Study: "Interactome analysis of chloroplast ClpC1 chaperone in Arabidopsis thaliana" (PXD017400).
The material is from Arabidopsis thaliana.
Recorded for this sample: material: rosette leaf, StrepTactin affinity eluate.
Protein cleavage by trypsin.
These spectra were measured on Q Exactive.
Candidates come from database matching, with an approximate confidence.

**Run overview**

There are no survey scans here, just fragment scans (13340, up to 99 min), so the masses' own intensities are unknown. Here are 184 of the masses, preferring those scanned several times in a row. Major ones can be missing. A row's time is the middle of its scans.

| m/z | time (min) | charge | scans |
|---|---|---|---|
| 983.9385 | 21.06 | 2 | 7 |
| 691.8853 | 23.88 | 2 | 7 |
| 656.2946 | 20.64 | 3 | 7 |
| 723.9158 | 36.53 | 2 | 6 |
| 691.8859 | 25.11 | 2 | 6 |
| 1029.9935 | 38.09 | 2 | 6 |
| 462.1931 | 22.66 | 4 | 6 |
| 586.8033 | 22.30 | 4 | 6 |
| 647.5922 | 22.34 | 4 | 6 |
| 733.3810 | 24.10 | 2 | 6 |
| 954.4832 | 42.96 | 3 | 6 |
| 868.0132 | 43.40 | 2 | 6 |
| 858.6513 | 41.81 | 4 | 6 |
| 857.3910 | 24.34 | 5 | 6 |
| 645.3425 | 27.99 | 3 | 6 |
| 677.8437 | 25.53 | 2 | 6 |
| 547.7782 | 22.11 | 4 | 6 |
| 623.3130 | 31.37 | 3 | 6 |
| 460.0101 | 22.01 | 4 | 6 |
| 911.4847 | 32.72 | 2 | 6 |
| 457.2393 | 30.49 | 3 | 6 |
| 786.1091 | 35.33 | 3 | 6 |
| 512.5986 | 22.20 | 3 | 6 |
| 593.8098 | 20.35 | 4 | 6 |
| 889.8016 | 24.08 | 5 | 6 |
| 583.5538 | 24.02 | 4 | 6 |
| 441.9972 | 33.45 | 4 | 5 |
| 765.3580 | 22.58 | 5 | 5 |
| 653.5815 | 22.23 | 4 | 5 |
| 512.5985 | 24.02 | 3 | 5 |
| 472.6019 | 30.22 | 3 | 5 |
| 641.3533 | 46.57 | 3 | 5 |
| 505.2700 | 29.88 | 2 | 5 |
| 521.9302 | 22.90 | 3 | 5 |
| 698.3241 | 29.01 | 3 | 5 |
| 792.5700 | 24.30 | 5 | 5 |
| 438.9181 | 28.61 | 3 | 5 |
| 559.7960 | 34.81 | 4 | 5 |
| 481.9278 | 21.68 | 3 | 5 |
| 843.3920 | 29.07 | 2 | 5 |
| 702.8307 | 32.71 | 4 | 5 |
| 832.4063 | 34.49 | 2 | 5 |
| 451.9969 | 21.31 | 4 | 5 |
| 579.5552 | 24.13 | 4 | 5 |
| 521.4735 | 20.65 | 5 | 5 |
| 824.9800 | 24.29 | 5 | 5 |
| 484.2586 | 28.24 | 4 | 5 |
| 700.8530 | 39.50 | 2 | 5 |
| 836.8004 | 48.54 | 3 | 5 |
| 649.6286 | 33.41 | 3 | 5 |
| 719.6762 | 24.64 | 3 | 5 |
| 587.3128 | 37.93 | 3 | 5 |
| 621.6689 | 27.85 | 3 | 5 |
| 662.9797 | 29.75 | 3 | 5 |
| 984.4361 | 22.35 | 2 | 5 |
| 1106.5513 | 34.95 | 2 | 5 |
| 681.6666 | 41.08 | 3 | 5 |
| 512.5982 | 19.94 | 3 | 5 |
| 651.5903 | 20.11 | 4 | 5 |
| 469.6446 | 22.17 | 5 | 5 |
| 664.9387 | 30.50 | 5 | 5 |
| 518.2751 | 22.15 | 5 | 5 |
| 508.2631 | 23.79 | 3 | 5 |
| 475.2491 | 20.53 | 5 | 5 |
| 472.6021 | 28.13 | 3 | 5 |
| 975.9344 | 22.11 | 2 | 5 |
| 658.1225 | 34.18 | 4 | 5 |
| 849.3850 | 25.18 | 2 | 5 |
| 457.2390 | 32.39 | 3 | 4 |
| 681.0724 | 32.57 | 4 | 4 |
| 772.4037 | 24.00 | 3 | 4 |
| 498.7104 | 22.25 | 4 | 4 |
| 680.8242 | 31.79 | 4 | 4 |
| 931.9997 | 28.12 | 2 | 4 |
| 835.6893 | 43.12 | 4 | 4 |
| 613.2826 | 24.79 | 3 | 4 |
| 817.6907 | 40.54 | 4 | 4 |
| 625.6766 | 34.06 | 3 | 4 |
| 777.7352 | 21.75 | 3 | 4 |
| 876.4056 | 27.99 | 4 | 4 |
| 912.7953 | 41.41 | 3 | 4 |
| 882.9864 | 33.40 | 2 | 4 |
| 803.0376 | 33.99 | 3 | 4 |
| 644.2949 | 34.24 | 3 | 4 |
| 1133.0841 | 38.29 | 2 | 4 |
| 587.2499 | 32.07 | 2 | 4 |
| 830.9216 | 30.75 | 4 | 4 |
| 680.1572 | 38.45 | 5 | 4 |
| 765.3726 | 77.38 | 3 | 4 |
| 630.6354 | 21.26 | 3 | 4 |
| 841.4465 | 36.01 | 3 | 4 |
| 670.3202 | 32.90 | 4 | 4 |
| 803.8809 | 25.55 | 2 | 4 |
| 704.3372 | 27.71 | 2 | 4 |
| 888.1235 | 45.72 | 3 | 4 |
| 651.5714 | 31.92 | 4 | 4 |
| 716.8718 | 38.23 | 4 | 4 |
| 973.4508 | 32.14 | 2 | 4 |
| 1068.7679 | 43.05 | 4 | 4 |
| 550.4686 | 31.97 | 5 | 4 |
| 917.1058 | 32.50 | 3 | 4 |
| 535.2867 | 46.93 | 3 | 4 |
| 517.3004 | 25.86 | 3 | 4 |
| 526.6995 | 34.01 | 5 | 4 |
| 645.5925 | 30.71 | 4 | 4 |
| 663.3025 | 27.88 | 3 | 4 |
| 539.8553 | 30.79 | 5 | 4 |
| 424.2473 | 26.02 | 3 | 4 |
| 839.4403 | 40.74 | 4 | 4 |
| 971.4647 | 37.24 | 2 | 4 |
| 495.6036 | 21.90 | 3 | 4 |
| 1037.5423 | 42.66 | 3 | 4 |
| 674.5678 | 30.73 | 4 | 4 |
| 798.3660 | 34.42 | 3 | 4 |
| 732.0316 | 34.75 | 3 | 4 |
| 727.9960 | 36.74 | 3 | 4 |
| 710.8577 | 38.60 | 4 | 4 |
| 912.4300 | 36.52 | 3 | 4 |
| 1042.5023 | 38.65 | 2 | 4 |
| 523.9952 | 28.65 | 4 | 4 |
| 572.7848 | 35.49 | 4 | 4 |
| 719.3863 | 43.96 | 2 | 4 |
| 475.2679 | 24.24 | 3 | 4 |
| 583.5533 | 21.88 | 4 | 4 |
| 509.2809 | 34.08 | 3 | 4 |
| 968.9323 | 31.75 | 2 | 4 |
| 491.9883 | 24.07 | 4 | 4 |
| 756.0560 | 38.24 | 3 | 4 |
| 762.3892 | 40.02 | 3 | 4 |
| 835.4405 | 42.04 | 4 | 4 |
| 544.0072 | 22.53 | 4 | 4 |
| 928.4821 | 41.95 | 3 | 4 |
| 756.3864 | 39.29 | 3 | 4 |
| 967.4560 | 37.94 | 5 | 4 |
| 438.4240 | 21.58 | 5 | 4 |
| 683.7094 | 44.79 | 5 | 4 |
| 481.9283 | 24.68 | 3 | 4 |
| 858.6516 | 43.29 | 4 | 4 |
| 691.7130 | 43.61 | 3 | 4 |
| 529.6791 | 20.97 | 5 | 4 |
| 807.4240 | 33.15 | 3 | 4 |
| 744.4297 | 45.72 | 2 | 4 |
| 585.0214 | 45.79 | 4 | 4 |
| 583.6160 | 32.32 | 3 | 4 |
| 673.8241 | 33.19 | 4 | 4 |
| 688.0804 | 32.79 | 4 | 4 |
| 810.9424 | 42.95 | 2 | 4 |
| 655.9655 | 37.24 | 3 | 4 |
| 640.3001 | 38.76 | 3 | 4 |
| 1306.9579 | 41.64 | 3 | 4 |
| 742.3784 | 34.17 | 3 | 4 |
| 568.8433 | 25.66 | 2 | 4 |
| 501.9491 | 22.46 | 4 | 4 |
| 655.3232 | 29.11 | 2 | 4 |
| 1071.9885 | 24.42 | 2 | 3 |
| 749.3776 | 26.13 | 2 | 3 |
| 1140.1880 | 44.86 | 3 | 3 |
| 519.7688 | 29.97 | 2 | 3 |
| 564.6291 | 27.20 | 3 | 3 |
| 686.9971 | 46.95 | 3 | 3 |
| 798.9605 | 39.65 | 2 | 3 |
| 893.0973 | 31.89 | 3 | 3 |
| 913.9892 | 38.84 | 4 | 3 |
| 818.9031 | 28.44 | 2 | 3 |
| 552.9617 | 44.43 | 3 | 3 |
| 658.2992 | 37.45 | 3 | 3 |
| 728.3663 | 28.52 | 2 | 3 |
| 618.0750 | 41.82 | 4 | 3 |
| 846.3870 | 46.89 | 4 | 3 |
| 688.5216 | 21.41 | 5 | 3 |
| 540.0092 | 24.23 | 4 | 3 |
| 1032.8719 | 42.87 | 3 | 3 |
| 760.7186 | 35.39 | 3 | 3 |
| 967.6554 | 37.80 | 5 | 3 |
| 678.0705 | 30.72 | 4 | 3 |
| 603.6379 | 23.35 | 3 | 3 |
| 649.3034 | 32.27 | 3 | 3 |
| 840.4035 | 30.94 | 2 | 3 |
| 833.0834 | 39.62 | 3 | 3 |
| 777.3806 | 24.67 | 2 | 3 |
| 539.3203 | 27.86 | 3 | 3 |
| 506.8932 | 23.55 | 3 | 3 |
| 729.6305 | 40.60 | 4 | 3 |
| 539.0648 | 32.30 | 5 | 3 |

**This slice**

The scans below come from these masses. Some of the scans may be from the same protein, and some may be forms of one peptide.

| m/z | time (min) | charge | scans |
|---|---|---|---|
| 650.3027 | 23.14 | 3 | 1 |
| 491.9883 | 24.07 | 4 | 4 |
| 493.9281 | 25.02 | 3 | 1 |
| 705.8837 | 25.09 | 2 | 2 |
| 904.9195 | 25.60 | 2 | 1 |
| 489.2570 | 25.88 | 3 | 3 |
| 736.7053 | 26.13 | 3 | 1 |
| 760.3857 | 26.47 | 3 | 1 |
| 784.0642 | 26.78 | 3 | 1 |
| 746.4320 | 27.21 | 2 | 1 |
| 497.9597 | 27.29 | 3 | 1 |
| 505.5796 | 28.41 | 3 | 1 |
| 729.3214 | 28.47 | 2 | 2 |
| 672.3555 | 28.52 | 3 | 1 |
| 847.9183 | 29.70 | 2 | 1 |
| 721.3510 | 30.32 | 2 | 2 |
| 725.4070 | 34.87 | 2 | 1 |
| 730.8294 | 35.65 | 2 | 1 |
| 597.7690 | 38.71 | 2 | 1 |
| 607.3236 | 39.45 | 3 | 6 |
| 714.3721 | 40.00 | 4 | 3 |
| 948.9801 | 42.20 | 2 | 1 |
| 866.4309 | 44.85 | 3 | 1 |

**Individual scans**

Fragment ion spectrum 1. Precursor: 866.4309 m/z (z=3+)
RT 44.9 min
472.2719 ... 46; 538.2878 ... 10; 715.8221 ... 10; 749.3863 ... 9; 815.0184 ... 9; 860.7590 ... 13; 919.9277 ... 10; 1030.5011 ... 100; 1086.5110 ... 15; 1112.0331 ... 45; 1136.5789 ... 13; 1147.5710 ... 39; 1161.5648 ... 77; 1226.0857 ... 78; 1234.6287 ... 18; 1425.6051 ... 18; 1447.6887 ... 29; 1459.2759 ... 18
Assignments: 1030.5011 [b18^2], 1226.0857 [b21^2], 1161.5648 [b20^2], 1112.0331 [b19^2], 1447.6887 [b13], 1086.5110 [b10], 860.7590 [parent-NH3^3], 715.8221 [b13-NH3^2], 538.2878 [y4]
Best candidate: [Formyl]-LEGDRESTLGFVDLLRDDYVEK (prob. 25%)

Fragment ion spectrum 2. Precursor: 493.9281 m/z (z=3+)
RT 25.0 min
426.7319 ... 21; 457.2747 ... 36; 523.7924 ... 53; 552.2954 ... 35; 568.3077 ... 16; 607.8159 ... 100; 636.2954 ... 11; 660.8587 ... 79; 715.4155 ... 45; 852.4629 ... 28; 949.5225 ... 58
Assignments: 607.8159 [y11-NH3^2], 949.5225 [y8], 523.7924 [y9^2], 715.4155 [y6], 552.2954 [y10^2], 852.4629 [y7], 426.7319 [y7^2]
Best candidate: TFQGPPHGIQVE[Methyl]R (prob. 30%); TFQGPPHGIQVER[Methyl] (prob. 5%)

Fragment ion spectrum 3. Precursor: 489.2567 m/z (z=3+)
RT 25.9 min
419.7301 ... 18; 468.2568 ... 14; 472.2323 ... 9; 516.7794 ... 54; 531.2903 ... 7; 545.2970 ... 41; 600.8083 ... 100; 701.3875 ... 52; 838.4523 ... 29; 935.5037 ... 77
Assignments: 600.8083 [y11-NH3^2], 935.5037 [y8], 516.7794 [y9^2], 701.3875 [y6], 545.2970 [y10^2], 838.4523 [y7], 419.7301 [y7^2], 468.2568 [y8^2], 531.2903 [y4]
Best candidate: TFQGPPHGIQVER (prob. 99%)

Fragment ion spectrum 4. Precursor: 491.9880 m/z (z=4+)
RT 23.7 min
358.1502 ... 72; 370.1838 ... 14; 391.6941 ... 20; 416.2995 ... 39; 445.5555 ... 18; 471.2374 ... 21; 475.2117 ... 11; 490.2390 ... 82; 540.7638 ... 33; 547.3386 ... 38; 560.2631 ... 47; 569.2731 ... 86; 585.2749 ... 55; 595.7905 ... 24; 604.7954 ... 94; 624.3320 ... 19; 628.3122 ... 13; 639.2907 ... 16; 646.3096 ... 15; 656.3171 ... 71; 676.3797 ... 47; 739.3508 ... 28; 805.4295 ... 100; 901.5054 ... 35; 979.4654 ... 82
Assignments: 805.4295 [y6], 604.7954 [y10^2], 569.2731 [y9^2], 979.4654 [y7], 490.2390 [y7^2], 358.1502 [b3], 656.3171 [b6], 585.2749 [b5], 676.3797 [y5], 560.2631 [y9-H2O^2], 416.2995 [y3], 547.3386 [y4], 540.7638 [y8^2], 739.3508 [b7-H2O], 595.7905 [y10-H2O^2], 471.2374 [b4], 639.2907 [b6-NH3], 646.3096 [y11-H2O^2], 370.1838 [b7-H2O^2]
Best candidate: GHYLNATAGTC[Propionamide]EEMIKR (prob. 45%); GHYLNATAGTC[Propionamide]EEMLKR (prob. 45%)

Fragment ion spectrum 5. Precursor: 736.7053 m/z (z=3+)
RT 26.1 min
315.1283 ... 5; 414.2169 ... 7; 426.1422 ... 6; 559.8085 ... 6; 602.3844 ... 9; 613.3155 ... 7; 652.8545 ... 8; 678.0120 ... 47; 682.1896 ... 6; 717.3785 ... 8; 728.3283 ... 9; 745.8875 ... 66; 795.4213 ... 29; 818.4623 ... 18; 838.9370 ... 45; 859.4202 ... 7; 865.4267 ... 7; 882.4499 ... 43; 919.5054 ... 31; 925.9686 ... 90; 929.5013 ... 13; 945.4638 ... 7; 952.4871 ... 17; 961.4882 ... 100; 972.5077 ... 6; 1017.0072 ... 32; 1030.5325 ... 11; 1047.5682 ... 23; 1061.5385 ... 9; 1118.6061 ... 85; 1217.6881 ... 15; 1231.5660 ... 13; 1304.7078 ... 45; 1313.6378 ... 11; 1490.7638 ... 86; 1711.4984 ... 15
Assignments: 961.4882 [y19^2], 925.9686 [y18^2], 1490.7638 [y14], 1118.6061 [y10], 745.8875 [y14^2], 1304.7078 [y12], 838.9370 [y16^2], 882.4499 [y17^2], 1017.0072 [y20-NH3^2], 919.5054 [y8], 795.4213 [y15^2], 1047.5682 [y9], 818.4623 [y7], 952.4871 [y19-H2O^2], 1217.6881 [y11], 1030.5325 [y9-NH3], 602.3844 [y5], 717.3785 [y13^2], 652.8545 [y12^2], 559.8085 [y10^2]
Best candidate: SAQASSSVGESVAQTSEKDVLK (prob. 99%)

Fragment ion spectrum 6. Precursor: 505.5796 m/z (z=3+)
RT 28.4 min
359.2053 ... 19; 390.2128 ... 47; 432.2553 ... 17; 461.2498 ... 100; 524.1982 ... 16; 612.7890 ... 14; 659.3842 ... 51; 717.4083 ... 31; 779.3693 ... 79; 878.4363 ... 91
Assignments: 461.2498 [y4], 659.3842 [y6], 390.2128 [y3], 524.1982 [b5]
Best candidate: YDSSAFGQVVATNR (prob. 90%)

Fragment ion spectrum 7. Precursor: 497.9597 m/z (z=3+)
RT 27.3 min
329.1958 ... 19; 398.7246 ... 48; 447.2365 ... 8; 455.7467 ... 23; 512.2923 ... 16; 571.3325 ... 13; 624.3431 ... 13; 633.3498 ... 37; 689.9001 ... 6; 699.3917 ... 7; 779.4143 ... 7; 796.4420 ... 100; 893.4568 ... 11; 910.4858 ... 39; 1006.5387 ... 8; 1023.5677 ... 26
Assignments: 796.4420 [y7], 398.7246 [y7^2], 910.4858 [y8], 633.3498 [y11^2], 1023.5677 [y9], 455.7467 [y8^2], 329.1958 [y3], 512.2923 [y9^2], 624.3431 [y11-H2O^2], 571.3325 [y5], 893.4568 [y8-NH3], 447.2365 [y8-NH3^2], 1006.5387 [y9-NH3], 699.3917 [y6], 779.4143 [y7-NH3], 689.9001 [y12^2]
Best candidate: LIEILNPQNKPGR (prob. 99%)

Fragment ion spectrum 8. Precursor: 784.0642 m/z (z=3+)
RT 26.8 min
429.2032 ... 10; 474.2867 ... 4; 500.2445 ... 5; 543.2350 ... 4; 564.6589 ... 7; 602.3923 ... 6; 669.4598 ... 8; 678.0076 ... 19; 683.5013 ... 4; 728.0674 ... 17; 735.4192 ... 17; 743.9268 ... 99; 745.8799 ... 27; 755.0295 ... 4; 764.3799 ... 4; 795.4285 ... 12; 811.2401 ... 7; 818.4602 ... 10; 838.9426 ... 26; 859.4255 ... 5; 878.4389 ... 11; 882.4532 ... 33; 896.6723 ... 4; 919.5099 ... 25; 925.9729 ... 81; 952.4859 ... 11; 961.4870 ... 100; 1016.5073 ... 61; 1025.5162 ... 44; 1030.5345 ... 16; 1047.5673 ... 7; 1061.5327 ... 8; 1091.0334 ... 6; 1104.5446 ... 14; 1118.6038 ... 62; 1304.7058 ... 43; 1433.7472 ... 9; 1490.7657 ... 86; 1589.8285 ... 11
Relative to scan 5, this peptide measures about 142.08 Da heavier. Recurring here: scan 5's y12, y14, y14^2, y15^2, y16^2, y17^2, y18^2 and y19^2.
Assignments: 961.4870 [y19^2], 1490.7657 [y14], 925.9729 [y18^2], 1118.6038 [y10], 1016.5073 [y20-H2O^2], 1025.5162 [y20^2], 1304.7058 [y12], 882.4532 [y17^2], 745.8799 [y14^2], 838.9426 [y16^2], 919.5099 [y8], 1030.5345 [y9-NH3], 1104.5446 [y22^2], 795.4285 [y15^2], 952.4859 [y19-H2O^2], 1589.8285 [y15], 818.4602 [y7], 429.2032 [b5], 1433.7472 [y13], 1047.5673 [y9], 602.3923 [y5], 500.2445 [b6], 474.2867 [y4]
Best candidate: AASAQASSSVGESVAQTSEKDVLK (prob. 99%)

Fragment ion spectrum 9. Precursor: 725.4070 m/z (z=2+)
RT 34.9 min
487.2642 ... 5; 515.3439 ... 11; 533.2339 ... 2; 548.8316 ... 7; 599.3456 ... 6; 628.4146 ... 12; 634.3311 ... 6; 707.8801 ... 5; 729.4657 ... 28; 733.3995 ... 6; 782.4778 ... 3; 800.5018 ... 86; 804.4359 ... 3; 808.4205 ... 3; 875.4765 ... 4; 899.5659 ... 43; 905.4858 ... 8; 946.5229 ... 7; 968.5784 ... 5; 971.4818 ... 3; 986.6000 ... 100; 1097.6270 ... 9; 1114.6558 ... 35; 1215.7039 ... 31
Assignments: 986.6000 [y9], 800.5018 [y7], 899.5659 [y8], 1114.6558 [y10], 1215.7039 [y11], 729.4657 [y6], 628.4146 [y5], 1097.6270 [y10-NH3], 548.8316 [y10-H2O^2], 599.3456 [y11-H2O^2], 968.5784 [y9-H2O], 782.4778 [y7-H2O], 533.2339 [b5-H2O]
Best candidate: AYTQSVATLNLLR (prob. 99%)
Likely also present: KPSPGNLNYPSITAVFPTNR (3+, m/z 725.05): 487.2642 [y4], 634.3311 [y5], 733.3995 [y6], 804.4359 [y7], 905.4858 [y8]

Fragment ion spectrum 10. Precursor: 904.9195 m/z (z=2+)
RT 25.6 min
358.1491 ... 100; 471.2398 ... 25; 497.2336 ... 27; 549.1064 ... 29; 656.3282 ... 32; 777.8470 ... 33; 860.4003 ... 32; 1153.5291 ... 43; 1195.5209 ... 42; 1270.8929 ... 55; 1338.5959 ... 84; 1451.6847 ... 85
Assignments: 358.1491 [b3], 1451.6847 [y13], 1338.5959 [y12], 1153.5291 [y10], 471.2398 [b4]
Best candidate: GHYLNATAGTC[Carbamidomethyl]E[Methyl]EMIK (prob. 10%); GHYLNATAGTC[Carbamidomethyl]E[Methyl]EMLK (prob. 10%); GHYLNATAGTC[Carbamidomethyl]EE[Methyl]MIK (prob. 10%)

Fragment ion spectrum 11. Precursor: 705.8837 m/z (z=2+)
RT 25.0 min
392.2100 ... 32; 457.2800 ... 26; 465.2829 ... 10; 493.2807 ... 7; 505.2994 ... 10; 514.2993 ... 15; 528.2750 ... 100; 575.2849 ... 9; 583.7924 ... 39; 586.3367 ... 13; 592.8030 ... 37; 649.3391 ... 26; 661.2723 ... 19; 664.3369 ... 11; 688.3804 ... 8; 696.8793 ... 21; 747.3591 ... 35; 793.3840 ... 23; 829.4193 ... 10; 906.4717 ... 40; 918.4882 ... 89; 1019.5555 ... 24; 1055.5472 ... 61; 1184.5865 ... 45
Assignments: 528.2750 [y10^2], 918.4882 [y9], 1055.5472 [y10], 1184.5865 [y11], 906.4717 [b8], 583.7924 [y11-H2O^2], 592.8030 [y11^2], 392.2100 [y4], 649.3391 [y12^2], 1019.5555 [b9], 793.3840 [b7], 696.8793 [parent-H2O^2], 505.2994 [y5], 465.2829 [a4], 493.2807 [b4]
Best candidate: LLEHGDQLLSSAK (prob. 99%)

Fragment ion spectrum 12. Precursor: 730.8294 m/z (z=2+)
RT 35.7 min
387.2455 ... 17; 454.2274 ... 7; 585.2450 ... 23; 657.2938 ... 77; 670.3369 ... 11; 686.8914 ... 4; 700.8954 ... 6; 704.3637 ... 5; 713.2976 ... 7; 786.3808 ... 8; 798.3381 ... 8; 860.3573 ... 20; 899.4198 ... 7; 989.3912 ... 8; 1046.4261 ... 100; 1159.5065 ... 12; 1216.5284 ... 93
Assignments: 1046.4261 [y8], 1216.5284 [y10], 657.2938 [y11^2], 860.3573 [y6], 1159.5065 [y9], 989.3912 [y7], 713.2976 [y5], 454.2274 [int PGIGE]
Best candidate: FPGIGEFQC[Carbamidomethyl]YDK (prob. 99%)

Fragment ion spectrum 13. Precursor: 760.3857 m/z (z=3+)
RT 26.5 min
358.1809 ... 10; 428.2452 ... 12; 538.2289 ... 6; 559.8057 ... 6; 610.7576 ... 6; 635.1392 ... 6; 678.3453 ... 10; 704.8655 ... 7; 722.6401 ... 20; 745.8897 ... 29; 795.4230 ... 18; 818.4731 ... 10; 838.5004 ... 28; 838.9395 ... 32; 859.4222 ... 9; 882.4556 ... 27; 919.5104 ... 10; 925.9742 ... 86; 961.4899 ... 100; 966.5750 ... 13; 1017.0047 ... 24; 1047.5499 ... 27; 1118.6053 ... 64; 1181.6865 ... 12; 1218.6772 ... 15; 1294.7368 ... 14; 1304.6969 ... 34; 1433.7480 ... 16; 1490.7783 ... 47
Against scan 8, the neutral mass is about 71.04 Da lighter. Recurring here: that scan's y13, y14, y14^2, y15^2, y16^2, y17^2, y18^2 and y19^2.
Assignments: 961.4899 [y19^2], 925.9742 [y18^2], 1118.6053 [y10], 1490.7783 [y14], 1304.6969 [y12], 838.9395 [y16^2], 745.8897 [y14^2], 882.4556 [y17^2], 1017.0047 [y20-NH3^2], 795.4230 [y15^2], 1433.7480 [y13], 919.5104 [y8], 559.8057 [y10^2]
Best candidate: ASAQASSSVGESVAQTSEKDVLK (prob. 99%)

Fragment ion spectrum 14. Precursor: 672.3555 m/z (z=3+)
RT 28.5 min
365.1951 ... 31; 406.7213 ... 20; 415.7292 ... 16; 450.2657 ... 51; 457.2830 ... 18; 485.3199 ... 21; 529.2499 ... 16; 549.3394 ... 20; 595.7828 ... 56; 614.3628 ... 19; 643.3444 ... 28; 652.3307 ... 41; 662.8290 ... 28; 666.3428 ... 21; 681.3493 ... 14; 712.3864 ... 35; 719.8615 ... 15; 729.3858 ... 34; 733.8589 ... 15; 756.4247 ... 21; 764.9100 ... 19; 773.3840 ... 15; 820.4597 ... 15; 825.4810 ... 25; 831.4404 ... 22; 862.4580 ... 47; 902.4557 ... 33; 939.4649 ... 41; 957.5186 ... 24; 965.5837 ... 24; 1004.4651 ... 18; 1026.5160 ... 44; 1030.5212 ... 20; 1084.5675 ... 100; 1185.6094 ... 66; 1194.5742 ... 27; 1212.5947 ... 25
Assignments: 1084.5675 [y10], 1185.6094 [y11], 595.7828 [b11^2], 450.2657 [y4], 652.3307 [b12^2], 729.3858 [b6], 365.1951 [b6^2], 825.4810 [y7], 666.3428 [parent-H2O^3], 485.3199 [b4], 406.7213 [b7-H2O^2], 549.3394 [y5], 614.3628 [b5], 415.7292 [b7^2], 733.8589 [b13^2]
Best candidate: RLSKEDTTGSDLYVGFVK (prob. 99%)

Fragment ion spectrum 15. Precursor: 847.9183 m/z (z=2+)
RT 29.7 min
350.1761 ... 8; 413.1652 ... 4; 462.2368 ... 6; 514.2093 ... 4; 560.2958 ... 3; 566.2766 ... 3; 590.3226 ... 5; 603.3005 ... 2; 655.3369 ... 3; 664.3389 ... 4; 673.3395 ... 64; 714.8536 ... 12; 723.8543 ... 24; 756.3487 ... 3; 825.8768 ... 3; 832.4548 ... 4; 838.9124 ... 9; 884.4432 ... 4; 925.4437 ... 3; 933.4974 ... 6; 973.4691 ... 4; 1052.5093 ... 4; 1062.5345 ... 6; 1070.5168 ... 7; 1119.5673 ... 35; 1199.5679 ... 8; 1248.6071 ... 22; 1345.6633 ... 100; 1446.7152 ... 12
Assignments: 1345.6633 [y11], 673.3395 [y11^2], 1119.5673 [y9], 723.8543 [y12^2], 1248.6071 [y10], 1446.7152 [y12], 714.8536 [y12-H2O^2], 838.9124 [parent-H2O^2], 350.1761 [b3], 462.2368 [y3], 1062.5345 [y8], 933.4974 [y7], 590.3226 [y4], 413.1652 [int PEGE], 832.4548 [y6], 664.3389 [y11-H2O^2], 560.2958 [y9^2]
Best candidate: TFTPEGETLEKWEK (prob. 99%)

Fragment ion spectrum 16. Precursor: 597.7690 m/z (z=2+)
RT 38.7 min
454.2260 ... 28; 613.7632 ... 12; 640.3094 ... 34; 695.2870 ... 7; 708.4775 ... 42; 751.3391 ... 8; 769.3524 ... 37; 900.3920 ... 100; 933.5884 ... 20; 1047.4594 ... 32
Assignments: 900.3920 [y7], 769.3524 [y6], 640.3094 [y5], 1047.4594 [y8], 454.2260 [y4], 751.3391 [y6-H2O]
Best candidate: FFMEWYSGK (prob. 99%)

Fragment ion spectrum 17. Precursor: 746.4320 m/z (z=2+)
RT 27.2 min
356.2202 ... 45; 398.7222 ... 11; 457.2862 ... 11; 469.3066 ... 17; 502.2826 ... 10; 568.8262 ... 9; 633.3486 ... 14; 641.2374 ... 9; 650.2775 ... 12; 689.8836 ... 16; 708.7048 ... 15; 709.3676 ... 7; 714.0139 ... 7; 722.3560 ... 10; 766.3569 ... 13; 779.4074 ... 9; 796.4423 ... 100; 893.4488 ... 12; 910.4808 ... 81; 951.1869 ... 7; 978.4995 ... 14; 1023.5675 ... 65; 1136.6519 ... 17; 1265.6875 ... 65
The same neutral mass as scan 7, in a different charge state and at about the same time. The peaks in common include scan 7's y7, y7^2, y8, y9, y11^2 and y12^2.
Assignments: 796.4423 [y7], 910.4808 [y8], 1265.6875 [y11], 1023.5675 [y9], 356.2202 [b3], 1136.6519 [y10], 469.3066 [b4], 689.8836 [y12^2], 633.3486 [y11^2], 893.4488 [y8-NH3], 457.2862 [y4], 398.7222 [y7^2], 779.4074 [y7-NH3], 568.8262 [y10^2]
Best candidate: LIEILNPQNKPGR (prob. 90%)

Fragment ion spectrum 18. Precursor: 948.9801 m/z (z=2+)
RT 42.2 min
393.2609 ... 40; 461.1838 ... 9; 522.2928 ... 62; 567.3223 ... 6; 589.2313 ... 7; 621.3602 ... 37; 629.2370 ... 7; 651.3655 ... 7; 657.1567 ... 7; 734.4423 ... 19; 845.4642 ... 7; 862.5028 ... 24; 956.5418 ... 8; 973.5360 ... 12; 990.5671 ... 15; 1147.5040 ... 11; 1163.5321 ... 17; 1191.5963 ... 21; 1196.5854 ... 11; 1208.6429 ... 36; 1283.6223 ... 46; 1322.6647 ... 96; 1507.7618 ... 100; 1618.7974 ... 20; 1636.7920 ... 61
Assignments: 1507.7618 [y12], 1322.6647 [y10], 522.2928 [y4], 1636.7920 [y13], 621.3602 [y5], 1208.6429 [y9], 862.5028 [y7], 1191.5963 [y9-NH3], 1618.7974 [y13-H2O], 734.4423 [y6], 1163.5321 [b9], 990.5671 [y8], 973.5360 [y8-NH3], 845.4642 [y7-NH3]
Best candidate: LFEGQNW[Dioxidation]QQLVEFVK (prob. 90%)

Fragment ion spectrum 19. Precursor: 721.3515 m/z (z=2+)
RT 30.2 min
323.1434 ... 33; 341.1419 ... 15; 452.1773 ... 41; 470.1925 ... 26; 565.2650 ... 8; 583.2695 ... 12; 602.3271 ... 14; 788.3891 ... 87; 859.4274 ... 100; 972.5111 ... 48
Assignments: 859.4274 [y8], 788.3891 [y7], 972.5111 [y9], 452.1773 [b5-H2O], 470.1925 [b5], 341.1419 [b4], 602.3271 [y5], 583.2695 [b6], 565.2650 [b6-H2O]
Best candidate: [Gln->pyro-Glu]-QAGTELAGENALER (prob. 90%)

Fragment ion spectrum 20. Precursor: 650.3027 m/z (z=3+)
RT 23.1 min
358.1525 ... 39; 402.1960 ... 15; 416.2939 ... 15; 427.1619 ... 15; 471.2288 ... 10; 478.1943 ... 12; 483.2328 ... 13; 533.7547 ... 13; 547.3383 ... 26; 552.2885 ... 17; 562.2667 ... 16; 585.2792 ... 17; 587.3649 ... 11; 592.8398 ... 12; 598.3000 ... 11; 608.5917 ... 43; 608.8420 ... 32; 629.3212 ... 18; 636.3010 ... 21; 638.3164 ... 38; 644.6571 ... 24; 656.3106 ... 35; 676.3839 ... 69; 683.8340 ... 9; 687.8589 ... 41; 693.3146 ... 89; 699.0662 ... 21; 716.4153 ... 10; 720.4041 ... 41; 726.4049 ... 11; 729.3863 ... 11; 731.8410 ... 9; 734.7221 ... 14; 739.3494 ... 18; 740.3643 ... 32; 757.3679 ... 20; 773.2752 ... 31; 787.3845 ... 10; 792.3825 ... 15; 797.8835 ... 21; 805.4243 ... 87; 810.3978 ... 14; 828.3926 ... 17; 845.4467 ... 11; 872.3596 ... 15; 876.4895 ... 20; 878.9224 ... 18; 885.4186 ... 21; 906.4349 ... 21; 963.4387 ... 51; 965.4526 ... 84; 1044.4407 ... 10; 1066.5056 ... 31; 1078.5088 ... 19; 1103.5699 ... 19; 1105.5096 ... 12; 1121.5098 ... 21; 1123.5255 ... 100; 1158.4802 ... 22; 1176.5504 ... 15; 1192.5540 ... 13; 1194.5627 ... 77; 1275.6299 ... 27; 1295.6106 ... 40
Assignments: 963.4387 [y7], 358.1525 [b3], 638.3164 [b6-H2O], 656.3106 [b6], 885.4186 [b9], 1121.5098 [y9], 757.3679 [b7], 739.3494 [b7-H2O], 585.2792 [b5], 828.3926 [b8], 416.2939 [y3], 810.3978 [b8-H2O], 1192.5540 [y10], 787.3845 [y14-H2O^2], 471.2288 [b4]
Best candidate: GHYLNATAGTC[Carbamidomethyl]E[Dehydrated]EM[Oxidation]IKR (prob. 45%); GHYLNATAGTC[Carbamidomethyl]EE[Dehydrated]M[Oxidation]IKR (prob. 45%)

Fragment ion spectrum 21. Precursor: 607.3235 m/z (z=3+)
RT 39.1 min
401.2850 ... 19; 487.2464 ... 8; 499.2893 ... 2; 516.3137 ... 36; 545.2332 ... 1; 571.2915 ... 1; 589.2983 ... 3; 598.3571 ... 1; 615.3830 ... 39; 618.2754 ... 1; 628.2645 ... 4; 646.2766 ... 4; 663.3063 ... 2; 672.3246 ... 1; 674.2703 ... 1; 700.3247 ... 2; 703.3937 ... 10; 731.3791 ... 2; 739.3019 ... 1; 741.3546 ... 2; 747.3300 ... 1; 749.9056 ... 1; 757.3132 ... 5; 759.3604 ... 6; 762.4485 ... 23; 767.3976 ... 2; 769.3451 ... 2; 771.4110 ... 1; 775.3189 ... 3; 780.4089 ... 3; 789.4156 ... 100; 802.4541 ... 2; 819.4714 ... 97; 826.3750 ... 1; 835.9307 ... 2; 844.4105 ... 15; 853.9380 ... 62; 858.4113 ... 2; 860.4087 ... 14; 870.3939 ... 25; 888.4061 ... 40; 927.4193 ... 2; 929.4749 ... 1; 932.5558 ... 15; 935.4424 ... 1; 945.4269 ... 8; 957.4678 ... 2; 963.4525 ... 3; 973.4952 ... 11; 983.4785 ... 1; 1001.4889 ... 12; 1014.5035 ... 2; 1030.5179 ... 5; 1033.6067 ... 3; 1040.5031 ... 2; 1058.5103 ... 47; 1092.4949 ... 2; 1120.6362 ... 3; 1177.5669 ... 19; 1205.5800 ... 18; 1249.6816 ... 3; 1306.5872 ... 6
Assignments: 789.4156 [y14^2], 819.4714 [y7], 853.9380 [y15^2], 1058.5103 [b10], 888.4061 [b8], 615.3830 [y5], 516.3137 [y4], 870.3939 [b8-H2O], 762.4485 [y6], 401.2850 [y3], 1205.5800 [b11], 932.5558 [y8], 860.4087 [a8], 1001.4889 [b9], 973.4952 [a9], 703.3937 [y12^2], 1030.5179 [a10], 780.4089 [y14-H2O^2], 1249.6816 [y11], 1120.6362 [y10], 1033.6067 [y9], 769.3451 [b7-H2O], 1040.5031 [b10-H2O], 700.3247 [b6], 499.2893 [y4-NH3], 983.4785 [b9-H2O], 598.3571 [y5-NH3]
Best candidate: LEGDRESTLGFVDLLR (prob. 99%)

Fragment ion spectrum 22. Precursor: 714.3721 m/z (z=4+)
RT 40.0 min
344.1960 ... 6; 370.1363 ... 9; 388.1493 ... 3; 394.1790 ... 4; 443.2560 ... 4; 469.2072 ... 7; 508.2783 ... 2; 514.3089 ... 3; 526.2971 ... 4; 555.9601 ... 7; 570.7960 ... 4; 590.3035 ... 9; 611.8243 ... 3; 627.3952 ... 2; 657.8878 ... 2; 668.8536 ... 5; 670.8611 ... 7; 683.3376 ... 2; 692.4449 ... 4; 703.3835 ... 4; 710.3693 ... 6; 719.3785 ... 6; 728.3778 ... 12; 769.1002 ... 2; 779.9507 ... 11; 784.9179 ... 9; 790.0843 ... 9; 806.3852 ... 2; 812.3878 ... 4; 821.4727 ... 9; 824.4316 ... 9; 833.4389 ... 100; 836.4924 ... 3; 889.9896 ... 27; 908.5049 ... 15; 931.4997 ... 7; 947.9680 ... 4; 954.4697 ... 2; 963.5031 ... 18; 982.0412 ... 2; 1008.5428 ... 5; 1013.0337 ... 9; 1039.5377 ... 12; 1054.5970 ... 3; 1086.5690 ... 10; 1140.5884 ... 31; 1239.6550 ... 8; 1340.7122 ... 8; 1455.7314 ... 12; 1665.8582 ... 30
Assignments: 833.4389 [y15^2], 1140.5884 [y10], 1665.8582 [y15], 889.9896 [y16^2], 963.5031 [y17^2], 908.5049 [y8], 728.3778 [y13^2], 1455.7314 [y13], 1039.5377 [y9], 1086.5690 [y19^2], 1013.0337 [y18^2], 790.0843 [y21^3], 590.3035 [int PVFVM[Oxidation]], 370.1363 [b4-H2O], 824.4316 [y15-H2O^2], 821.4727 [y7], 784.9179 [y14^2], 1239.6550 [y11], 1340.7122 [y12], 469.2072 [b5-H2O], 931.4997 [y17-CH4SO^2], 670.8611 [y12^2], 555.9601 [y15^3], 344.1960 [int PVF], 719.3785 [y13-H2O^2], 812.3878 [b8-H2O], 394.1790 [int FVM[Oxidation]], 570.7960 [y10^2], 703.3835 [int PVFVM[Oxidation]L], 514.3089 [y4], 611.8243 [y11-NH3^2], 388.1493 [b4], 627.3952 [y5], 683.3376 [b7]
Best candidate: NDASVPVFVM[Oxidation]LPLDTVTMSGHLNKPR (prob. 99%)

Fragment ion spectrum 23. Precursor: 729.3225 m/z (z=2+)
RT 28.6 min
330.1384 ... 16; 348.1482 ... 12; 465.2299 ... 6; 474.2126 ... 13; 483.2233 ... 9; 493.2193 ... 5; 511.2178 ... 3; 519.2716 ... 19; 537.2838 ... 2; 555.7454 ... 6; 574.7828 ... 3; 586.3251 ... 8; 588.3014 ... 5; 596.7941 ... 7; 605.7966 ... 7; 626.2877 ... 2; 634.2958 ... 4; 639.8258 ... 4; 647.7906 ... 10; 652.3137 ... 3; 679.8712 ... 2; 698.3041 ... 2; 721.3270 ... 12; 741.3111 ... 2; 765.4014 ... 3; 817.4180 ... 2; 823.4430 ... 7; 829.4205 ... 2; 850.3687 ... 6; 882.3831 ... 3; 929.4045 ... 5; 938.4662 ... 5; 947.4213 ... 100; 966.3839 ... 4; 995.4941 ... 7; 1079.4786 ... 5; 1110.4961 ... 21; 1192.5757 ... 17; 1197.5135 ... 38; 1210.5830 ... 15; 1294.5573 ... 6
Assignments: 947.4213 [y8], 1197.5135 [y10], 1110.4961 [y9], 519.2716 [y4], 330.1384 [b3-H2O], 474.2126 [y8^2], 721.3270 [y6], 647.7906 [y11^2], 483.2233 [a4], 850.3687 [y7], 1294.5573 [y11], 555.7454 [y9^2], 929.4045 [y8-H2O], 634.2958 [y5], 511.2178 [b4]
Best candidate: YPSYPESN[Deamidated]GTWR (prob. 99%)

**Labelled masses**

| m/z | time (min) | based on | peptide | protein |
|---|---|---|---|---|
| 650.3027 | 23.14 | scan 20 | GHYLNATAGTC[Carbamidomethyl]E[Dehydrated]EM[Oxidation]IKR (site uncertain) | rbcL (or a close relative) |
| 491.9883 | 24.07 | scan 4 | GHYLNATAGTC[Propionamide]EEMIKR (I or L uncertain) | rbcL (or a close relative) |
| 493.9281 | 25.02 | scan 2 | TFQGPPHGIQVE[Methyl]R (only a guess) | rbcL, if the peptide is right |
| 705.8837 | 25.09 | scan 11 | LLEHGDQLLSSAK | BAM3 |
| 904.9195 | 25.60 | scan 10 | GHYLNATAGTC[Carbamidomethyl]E[Methyl]EMIK (only a guess) | rbcL (or a close relative), if the peptide is right |
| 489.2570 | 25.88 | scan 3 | TFQGPPHGIQVER | rbcL |
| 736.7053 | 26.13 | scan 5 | SAQASSSVGESVAQTSEKDVLK | HCF101 |
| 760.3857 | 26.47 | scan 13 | ASAQASSSVGESVAQTSEKDVLK | HCF101 |
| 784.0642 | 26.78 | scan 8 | AASAQASSSVGESVAQTSEKDVLK | HCF101 |
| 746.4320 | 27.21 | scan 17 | LIEILNPQNKPGR | DHS2 |
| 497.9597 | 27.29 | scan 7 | LIEILNPQNKPGR | DHS2 |
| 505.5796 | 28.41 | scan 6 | YDSSAFGQVVATNR | BAM3 |
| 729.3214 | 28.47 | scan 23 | YPSYPESN[Deamidated]GTWR | BAM3 |
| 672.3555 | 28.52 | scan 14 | RLSKEDTTGSDLYVGFVK | BAM3 |
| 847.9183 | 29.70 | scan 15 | TFTPEGETLEKWEK | BAM3 |
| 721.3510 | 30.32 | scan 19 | [Gln->pyro-Glu]-QAGTELAGENALER | BAM3 |
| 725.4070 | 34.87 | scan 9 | AYTQSVATLNLLR | DHS2 |
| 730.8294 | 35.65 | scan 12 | FPGIGEFQC[Carbamidomethyl]YDK | BAM3 (or a close relative) |
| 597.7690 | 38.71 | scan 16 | FFMEWYSGK | BAM3 |
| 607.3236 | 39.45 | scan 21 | LEGDRESTLGFVDLLR | rbcL |
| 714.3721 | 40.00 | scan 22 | NDASVPVFVM[Oxidation]LPLDTVTMSGHLNKPR | BAM3 |
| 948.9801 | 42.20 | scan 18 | LFEGQNW[Dioxidation]QQLVEFVK | BAM3 |
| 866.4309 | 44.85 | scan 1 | [Formyl]-LEGDRESTLGFVDLLRDDYVEK (only a guess) | rbcL, if the peptide is right |

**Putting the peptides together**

- Scans 3, 4, 20 and 21: 3 peptides of Ribulose bisphosphate carboxylase large chain (rbcL, O03042). These scans cover residues 147-159, 237-253 and 335-350 of its 479 residues. 1 of the peptides could also come from a close relative. Scans 1, 2 and 10 may belong here too.
- Scans 5, 8 and 13: 3 peptides of Fe-S cluster assembly factor HCF101, chloroplastic (HCF101, Q6STH5). These scans cover residues 62-85 of its 532 residues.
- Scans 6, 11, 12, 14, 15, 16, 18, 19, 22 and 23: 10 peptides of Beta-amylase 3, chloroplastic (BAM3, O23553). These scans cover residues 58-71, 82-107, 262-285, 337-358, 448-475, 494-508 and 518-535 of its 548 residues. 1 of the peptides could also come from a close relative.
- Scans 7, 9 and 17: 2 peptides of Phospho-2-dehydro-3-deoxyheptonate aldolase 2, chloroplastic (DHS2, Q00218). These scans cover residues 204-216 and 350-362 of its 507 residues.